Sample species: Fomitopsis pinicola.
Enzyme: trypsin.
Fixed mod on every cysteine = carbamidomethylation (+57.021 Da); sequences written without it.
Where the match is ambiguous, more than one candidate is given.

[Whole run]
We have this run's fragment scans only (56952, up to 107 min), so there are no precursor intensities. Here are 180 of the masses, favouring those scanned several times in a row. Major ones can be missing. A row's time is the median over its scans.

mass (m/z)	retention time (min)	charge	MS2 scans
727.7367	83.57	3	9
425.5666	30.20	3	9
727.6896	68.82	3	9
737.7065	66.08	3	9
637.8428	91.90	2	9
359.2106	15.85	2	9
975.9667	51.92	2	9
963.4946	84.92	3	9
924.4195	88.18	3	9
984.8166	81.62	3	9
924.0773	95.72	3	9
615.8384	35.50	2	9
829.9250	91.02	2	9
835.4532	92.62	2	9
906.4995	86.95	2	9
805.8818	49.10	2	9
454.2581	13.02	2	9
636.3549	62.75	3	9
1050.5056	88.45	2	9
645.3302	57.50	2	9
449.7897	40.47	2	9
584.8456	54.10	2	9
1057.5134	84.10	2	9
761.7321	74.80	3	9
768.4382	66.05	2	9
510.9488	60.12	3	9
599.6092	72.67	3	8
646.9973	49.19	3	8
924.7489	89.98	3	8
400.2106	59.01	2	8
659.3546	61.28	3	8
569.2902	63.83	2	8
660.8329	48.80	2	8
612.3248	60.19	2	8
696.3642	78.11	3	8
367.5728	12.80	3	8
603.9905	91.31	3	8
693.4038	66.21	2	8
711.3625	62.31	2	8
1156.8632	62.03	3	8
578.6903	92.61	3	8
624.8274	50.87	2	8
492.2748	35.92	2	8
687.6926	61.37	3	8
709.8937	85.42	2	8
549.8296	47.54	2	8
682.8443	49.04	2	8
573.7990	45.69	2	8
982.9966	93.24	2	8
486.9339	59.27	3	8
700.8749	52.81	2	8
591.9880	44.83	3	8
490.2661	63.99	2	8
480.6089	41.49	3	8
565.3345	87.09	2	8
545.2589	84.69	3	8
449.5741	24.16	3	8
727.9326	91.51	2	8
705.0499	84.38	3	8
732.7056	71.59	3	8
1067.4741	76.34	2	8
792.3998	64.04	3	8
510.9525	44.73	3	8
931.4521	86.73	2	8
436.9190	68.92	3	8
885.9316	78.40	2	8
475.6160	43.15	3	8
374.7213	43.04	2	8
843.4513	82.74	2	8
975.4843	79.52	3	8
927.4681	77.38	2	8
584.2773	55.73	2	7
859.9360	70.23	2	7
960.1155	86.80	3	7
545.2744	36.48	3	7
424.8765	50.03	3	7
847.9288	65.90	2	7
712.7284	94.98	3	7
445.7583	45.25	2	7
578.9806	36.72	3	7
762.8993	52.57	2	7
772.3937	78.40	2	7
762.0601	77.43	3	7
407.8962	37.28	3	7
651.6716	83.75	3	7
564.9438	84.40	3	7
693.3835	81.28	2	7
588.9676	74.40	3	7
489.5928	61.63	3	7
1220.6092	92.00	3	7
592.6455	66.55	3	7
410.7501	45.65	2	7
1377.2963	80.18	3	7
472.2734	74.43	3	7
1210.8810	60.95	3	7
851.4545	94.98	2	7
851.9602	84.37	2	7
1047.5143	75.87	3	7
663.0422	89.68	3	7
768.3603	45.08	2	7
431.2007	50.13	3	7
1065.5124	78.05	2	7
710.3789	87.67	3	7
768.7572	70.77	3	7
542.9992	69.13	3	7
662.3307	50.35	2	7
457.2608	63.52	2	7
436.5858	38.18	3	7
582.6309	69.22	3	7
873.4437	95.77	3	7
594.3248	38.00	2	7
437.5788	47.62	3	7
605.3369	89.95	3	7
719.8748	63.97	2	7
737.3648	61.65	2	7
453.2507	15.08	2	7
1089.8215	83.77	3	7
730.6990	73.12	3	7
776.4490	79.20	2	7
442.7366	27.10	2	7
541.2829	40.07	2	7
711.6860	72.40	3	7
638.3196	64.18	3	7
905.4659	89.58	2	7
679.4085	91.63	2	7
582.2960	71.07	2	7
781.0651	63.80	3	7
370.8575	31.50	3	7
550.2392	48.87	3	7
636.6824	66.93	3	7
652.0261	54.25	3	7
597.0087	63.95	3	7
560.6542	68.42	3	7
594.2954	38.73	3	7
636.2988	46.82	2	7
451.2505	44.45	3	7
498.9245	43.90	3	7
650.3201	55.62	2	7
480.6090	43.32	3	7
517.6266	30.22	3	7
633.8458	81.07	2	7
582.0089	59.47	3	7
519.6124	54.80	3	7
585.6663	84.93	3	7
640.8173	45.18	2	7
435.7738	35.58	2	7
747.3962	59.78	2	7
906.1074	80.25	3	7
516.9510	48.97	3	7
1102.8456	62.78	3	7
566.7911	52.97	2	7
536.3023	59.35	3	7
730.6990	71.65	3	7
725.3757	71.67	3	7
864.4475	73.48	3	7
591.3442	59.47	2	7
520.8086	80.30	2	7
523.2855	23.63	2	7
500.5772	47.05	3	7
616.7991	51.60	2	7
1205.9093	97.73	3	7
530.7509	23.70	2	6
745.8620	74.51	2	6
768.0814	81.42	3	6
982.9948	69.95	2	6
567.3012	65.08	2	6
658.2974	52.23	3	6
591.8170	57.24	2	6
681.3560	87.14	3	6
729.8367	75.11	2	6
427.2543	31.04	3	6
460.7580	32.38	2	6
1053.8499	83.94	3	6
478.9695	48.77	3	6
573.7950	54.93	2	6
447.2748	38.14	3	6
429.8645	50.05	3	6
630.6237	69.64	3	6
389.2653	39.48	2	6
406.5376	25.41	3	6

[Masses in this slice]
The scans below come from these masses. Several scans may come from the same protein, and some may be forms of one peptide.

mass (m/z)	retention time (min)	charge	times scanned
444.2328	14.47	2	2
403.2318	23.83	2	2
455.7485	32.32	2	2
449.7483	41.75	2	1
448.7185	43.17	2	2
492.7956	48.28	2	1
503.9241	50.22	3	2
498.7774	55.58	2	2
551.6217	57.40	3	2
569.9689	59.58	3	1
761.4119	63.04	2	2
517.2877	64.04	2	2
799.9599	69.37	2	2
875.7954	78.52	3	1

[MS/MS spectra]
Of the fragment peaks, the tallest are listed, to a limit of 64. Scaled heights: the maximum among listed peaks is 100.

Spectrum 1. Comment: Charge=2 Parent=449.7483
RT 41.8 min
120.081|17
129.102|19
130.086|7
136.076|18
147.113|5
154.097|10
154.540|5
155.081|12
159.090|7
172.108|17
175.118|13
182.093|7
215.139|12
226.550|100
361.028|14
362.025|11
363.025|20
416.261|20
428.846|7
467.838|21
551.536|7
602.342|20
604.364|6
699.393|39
Assignment: QAPWGLAR
Confidence: 95%
Source protein: Peptidase S8/S53 domain-containing protein (FOMPIDRAFT_1022793, S8EBS2, Fomitopsis schrenkii)
Matched peaks: y(1) (175.118); y(4) (416.261); y(5) (602.342); y(6) (699.393); b(2)-H2O (182.093); a(2) (172.108); W immonium (159.090)

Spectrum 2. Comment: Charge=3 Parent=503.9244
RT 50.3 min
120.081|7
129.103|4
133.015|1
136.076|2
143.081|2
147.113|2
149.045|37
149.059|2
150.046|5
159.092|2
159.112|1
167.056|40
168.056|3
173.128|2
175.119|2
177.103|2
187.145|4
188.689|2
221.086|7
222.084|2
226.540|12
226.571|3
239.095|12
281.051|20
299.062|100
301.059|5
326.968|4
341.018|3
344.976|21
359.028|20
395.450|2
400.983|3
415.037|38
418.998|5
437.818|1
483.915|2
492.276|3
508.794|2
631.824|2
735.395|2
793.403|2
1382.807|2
Assignment: AAQDELFKDPTFK
Confidence: 90%
Source protein: Peptidase M20 dimerisation domain-containing protein (FOMPIDRAFT_1063152, S8DM60, Fomitopsis schrenkii)
Matched peaks: y(1) (147.113); y(4) (492.276); y(6) (735.395); b(2) (143.081); y(1)-H2O (129.103); F immonium (120.081)

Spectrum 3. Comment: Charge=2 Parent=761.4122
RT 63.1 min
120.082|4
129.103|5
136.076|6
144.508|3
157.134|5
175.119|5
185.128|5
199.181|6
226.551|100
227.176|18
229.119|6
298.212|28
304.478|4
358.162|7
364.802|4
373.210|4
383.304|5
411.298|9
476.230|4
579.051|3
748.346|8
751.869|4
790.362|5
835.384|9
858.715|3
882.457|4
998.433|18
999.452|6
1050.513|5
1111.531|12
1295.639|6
Assignment: ILAAGPKANGFYGSR
Confidence: 60%
Source protein: CDP-diacylglycerol--glycerol-3-phosphate 3-phosphatidyltransferase (DAEQUDRAFT_750479, A0A165QXX6, Daedalea quercina), if the peptide is right
Matched peaks: y(1) (175.119); y(13) (1295.639); b(2) (227.176); b(3) (298.212); a(2) (199.181); F immonium (120.082); Y immonium (136.076)
Probable co-eluting peptide: IDELFLDNSTPEK (2+), giving b(2) (229.119); b(3) (358.162); y(3) (373.210); y(7) (790.362); y(9) (1050.513)

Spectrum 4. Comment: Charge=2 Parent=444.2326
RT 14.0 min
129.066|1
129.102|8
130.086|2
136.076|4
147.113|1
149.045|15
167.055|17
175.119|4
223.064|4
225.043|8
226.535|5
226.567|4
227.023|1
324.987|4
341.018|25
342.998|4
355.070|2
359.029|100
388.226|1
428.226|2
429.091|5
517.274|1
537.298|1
Assignment: QLEEVNR
Confidence: 65%
Source protein: Nucleolar protein 9 (DAEQUDRAFT_674274, A0A165NCN9, Daedalea quercina), if the peptide is right
Matched peaks: y(1) (175.119); y(3) (388.226); y(4) (517.274)

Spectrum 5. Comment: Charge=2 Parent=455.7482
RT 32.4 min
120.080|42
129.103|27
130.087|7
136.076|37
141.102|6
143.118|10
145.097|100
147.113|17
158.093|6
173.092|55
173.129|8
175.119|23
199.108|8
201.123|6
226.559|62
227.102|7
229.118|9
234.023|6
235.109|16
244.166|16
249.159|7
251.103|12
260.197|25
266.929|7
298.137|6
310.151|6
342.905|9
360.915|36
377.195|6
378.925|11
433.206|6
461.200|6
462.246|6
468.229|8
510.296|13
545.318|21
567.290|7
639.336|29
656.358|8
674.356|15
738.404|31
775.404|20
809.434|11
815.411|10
Assignment: TAVESYLK
Confidence: 99%
Source protein: tripeptidyl-peptidase II (FOMPIDRAFT_128300, S8DTV9, Fomitopsis schrenkii)
Matched peaks: y(1) (147.113); y(2) (260.197); y(4) (510.296); y(5) (639.336); y(6) (738.404); y(7) (809.434); b(2) (173.092); y(1)-H2O (129.103); y(1)-NH3 (130.087); a(2) (145.097); a(3) (244.166); int. VE-CO (201.123); int. VE (229.118); int. SY (251.103); Y immonium (136.076)

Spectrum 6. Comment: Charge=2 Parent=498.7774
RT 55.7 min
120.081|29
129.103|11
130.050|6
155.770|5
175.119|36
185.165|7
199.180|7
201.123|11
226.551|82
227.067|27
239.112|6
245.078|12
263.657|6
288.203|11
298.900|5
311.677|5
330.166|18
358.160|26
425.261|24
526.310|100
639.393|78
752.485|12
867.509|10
Assignment: [Acetyl]-SSLPGPQLR
Confidence: 98%
Source protein: Acetyl-CoA synthetase-like protein (FOMPIDRAFT_1155443, S8G5Z0, Fomitopsis schrenkii)
Matched peaks: y(1) (175.119); y(2) (288.203); y(8) (867.509); b(1) (130.050); b(3) (330.166)

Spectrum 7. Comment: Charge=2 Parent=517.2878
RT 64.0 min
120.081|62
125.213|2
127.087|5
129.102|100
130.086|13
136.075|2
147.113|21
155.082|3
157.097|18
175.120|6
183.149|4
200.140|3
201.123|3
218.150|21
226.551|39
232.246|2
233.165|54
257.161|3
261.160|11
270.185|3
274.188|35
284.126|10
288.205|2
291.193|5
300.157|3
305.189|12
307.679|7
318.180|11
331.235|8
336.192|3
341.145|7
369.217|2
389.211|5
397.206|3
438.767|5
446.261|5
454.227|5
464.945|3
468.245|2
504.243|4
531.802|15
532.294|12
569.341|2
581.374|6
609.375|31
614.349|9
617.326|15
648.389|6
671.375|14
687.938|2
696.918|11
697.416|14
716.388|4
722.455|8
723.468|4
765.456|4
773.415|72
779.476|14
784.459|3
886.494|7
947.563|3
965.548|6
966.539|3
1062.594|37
Assignment: no confident match
Seems to contain ions of: GVPLRLEIGPADLAK (3+), giving y(1) (147.113); b(2) (157.097); y(2) (218.150); y(3) (331.235); y(4) (446.261); y(6) (614.349); y(7) (671.375); y(8) (784.459)

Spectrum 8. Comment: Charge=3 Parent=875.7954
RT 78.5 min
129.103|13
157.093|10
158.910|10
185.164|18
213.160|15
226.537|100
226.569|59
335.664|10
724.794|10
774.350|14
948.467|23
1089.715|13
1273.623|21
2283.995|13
Assignment: VIGVTPLNGEGITTPDLPYYNVHR
Confidence: 60%
Source protein: FAD/NAD-binding domain-containing protein (FOMPIDRAFT_58202, S8FF14, Fomitopsis schrenkii), if the peptide is right
Matched peaks: y(7) (948.467); y(10) (1273.623); b(2) (213.160); a(2) (185.164)

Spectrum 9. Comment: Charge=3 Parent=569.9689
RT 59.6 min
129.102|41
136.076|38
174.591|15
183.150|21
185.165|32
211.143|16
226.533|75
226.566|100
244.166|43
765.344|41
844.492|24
Assignment: KFEVLGGLVSGTEESR
Confidence: 60%
Source protein: Trehalase (FOMPIDRAFT_96258, S8FJS7, Fomitopsis schrenkii), if the peptide is right
Matched peaks: y(7) (765.344); b(8) (844.492)

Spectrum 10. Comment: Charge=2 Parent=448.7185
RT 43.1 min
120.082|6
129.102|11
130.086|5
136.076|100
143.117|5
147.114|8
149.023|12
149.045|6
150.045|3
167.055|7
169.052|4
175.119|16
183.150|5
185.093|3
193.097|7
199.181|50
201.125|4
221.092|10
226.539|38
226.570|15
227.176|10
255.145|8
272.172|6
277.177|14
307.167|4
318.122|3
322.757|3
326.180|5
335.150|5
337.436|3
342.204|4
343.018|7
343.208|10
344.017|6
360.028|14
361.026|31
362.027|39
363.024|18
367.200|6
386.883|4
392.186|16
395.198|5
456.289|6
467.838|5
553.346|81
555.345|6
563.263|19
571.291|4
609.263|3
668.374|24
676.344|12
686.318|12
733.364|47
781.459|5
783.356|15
Assignment: YGLDLCR
Confidence: 98%
Source protein: 40S ribosomal protein S29A (DAEQUDRAFT_693868, A0A165P203, Daedalea quercina)
Matched peaks: y(1) (175.119); y(2) (335.150); y(4) (563.263); y(5) (676.344); y(6) (733.364); b(2) (221.092); y(2)-NH3 (318.122); a(2) (193.097); Y immonium (136.076)
Probable co-eluting peptide: IIDPIAPR (2+), giving b(2) (227.176); y(2) (272.172); b(3) (342.204); y(3) (343.208); y(5) (553.346); y(6) (668.374); y(7) (781.459)

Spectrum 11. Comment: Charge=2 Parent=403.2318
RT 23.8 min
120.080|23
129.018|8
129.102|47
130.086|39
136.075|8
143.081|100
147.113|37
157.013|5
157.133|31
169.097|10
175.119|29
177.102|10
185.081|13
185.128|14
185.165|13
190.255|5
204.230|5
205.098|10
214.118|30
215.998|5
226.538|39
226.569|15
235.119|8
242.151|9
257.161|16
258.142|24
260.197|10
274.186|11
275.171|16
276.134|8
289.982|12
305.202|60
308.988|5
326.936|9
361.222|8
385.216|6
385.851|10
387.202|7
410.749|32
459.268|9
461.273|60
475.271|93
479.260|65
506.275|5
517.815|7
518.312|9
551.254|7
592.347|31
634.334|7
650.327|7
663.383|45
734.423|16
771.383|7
Assignment: AAAIGFQK
Confidence: 99%
Source protein: 40S ribosomal protein S29A (DAEQUDRAFT_693868, A0A165P203, Daedalea quercina)
Matched peaks: y(1) (147.113); y(2) (275.171); y(4) (479.260); y(5) (592.347); y(6) (663.383); y(7) (734.423); b(2) (143.081); b(3) (214.118); y(1)-H2O (129.102); y(1)-NH3 (130.086); y(2)-H2O (257.161); y(2)-NH3 (258.142); int. AIG (242.151); F immonium (120.080)

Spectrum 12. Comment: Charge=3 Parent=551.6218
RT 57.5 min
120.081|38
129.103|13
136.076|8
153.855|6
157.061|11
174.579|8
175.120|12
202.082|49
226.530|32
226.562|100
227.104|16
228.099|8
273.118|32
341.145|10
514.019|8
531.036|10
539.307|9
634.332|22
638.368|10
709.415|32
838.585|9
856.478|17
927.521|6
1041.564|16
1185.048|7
Assignment: SNALPENAFAVINHR
Confidence: 99%
Source protein: Peptidase M20 dimerisation domain-containing protein (FOMPIDRAFT_1063152, S8DM60, Fomitopsis schrenkii)
Matched peaks: y(1) (175.120); y(4) (539.307); y(5) (638.368); y(6) (709.415); y(7) (856.478); y(8) (927.521); y(9) (1041.564); y(11) 2+ (634.332); b(2) (202.082); b(3) (273.118); int. PE (227.104); int. PEN (341.145); F immonium (120.081)

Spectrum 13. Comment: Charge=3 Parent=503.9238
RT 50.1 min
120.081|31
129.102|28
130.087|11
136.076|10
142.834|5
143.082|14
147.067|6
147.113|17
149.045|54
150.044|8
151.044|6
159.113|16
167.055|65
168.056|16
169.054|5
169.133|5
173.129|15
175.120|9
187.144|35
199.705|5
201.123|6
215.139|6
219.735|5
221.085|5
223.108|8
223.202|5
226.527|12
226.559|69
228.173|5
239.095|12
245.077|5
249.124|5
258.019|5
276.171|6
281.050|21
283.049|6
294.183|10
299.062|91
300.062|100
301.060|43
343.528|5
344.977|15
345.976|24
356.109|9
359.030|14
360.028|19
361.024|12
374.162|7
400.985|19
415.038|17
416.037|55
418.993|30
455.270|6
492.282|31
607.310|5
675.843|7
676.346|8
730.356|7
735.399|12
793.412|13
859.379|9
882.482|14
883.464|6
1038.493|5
The same precursor as scan 2 and at about the same time. Recurring here: that scan's b(2), y(1), y(4) and y(6).
Assignment: AAQDELFKDPTFK
Confidence: 90%
Source protein: Peptidase M20 dimerisation domain-containing protein (FOMPIDRAFT_1063152, S8DM60, Fomitopsis schrenkii)
Matched peaks: y(1) (147.113); y(2) (294.183); y(4) (492.282); y(5) (607.310); y(6) (735.399); y(7) (882.482); b(2) (143.082); y(1)-H2O (129.102); y(1)-NH3 (130.087); y(2)-H2O (276.171); F immonium (120.081)

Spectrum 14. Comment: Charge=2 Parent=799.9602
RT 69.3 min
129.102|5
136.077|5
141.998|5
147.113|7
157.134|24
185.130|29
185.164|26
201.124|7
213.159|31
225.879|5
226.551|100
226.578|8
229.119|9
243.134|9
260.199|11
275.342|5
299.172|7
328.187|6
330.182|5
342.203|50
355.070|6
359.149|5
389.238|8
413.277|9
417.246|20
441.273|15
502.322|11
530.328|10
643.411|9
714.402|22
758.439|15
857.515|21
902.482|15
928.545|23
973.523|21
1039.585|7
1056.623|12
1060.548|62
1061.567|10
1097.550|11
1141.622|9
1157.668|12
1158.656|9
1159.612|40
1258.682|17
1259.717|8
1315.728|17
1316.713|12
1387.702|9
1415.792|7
Assignment: ALVGTTQAVDIIGGGVK
Confidence: 99%
Source protein: Peptidase M20 dimerisation domain-containing protein (FOMPIDRAFT_1063152, S8DM60, Fomitopsis schrenkii)
Matched peaks: y(1) (147.113); y(5) (417.246); y(6) (530.328); y(7) (643.411); y(8) (758.439); y(9) (857.515); y(10) (928.545); y(11) (1056.623); y(12) (1157.668); y(13) (1258.682); y(14) (1315.728); b(2) (185.130); y(1)-H2O (129.102); y(11)-NH3 (1039.585); a(2) (157.134); int. QAV (299.172); int. VDI (328.187)
Probable co-eluting peptide: VLEVVSATSPDIELK (2+), giving b(2) (213.159); y(2) (260.199); b(3) (342.203); y(3) (389.238); b(4) (441.273); y(4) (502.322); y(6) (714.402); y(8) (902.482); y(9) (973.523); y(10) (1060.548)

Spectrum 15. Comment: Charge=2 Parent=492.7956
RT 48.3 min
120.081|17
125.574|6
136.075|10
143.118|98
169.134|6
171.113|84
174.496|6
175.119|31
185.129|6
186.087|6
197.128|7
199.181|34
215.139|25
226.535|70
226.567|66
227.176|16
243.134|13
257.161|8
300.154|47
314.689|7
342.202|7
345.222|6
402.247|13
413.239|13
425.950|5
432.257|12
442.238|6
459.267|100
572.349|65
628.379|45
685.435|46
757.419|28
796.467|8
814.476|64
Assignment: AVELLGGAVR
Confidence: 99%
Source protein: Peptidase M20 dimerisation domain-containing protein (FOMPIDRAFT_1063152, S8DM60, Fomitopsis schrenkii)
Matched peaks: y(1) (175.119); y(3) (345.222); y(4) (402.247); y(5) (459.267); y(6) (572.349); y(7) (685.435); y(8) (814.476); b(2) (171.113); b(3) (300.154); b(4) (413.239); y(2)-NH3 (257.161); y(5)-NH3 (442.238); y(8)-H2O (796.467); a(2) (143.118); int. GGA (186.087); int. LL-CO (199.181); int. EL-CO (215.139); int. LL (227.176); int. EL (243.134); int. VEL (342.202)

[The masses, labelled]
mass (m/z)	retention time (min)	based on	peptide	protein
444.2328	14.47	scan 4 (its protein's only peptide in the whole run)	QLEEVNR (uncertain)	Nucleolar protein 9 (A0A165NCN9), if the peptide is right (rests on one peptide)
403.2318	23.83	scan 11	AAAIGFQK	40S ribosomal protein S29A (A0A165P203)
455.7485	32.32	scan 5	TAVESYLK	tripeptidyl-peptidase II (S8DTV9)
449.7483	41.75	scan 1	QAPWGLAR	Peptidase S8/S53 domain-containing protein (S8EBS2)
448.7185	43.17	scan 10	YGLDLCR	40S ribosomal protein S29A (A0A165P203)
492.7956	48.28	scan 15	AVELLGGAVR	Peptidase M20 dimerisation domain-containing protein (S8DM60)
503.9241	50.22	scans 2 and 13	AAQDELFKDPTFK	Peptidase M20 dimerisation domain-containing protein (S8DM60)
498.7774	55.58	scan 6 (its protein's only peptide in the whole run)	[Acetyl]-SSLPGPQLR	Acetyl-CoA synthetase-like protein (S8G5Z0) (rests on one peptide)
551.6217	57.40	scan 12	SNALPENAFAVINHR	Peptidase M20 dimerisation domain-containing protein (S8DM60)
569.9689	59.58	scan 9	KFEVLGGLVSGTEESR (uncertain)	Trehalase (S8FJS7), if the peptide is right
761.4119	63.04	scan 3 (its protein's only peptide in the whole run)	ILAAGPKANGFYGSR (uncertain)	CDP-diacylglycerol--glycerol-3-phosphate 3-phosphatidyltransferase (A0A165QXX6), if the peptide is right (rests on one peptide)
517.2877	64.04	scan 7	no label	-
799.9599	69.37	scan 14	ALVGTTQAVDIIGGGVK	Peptidase M20 dimerisation domain-containing protein (S8DM60)
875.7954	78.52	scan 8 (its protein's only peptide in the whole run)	VIGVTPLNGEGITTPDLPYYNVHR (uncertain)	FAD/NAD-binding domain-containing protein (S8FF14), if the peptide is right (rests on one peptide)

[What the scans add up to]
- Scans 2, 12, 13, 14 and 15: 4 peptides of Peptidase M20 dimerisation domain-containing protein (FOMPIDRAFT_1063152, S8DM60, Fomitopsis schrenkii). These scans cover residues 100-109 and 380-424 of its 589 residues.
- Scans 10 and 11: 2 peptides of 40S ribosomal protein S29A (DAEQUDRAFT_693868, A0A165P203, Daedalea quercina). These scans cover residues 34-40 and 47-54 of its 56 residues.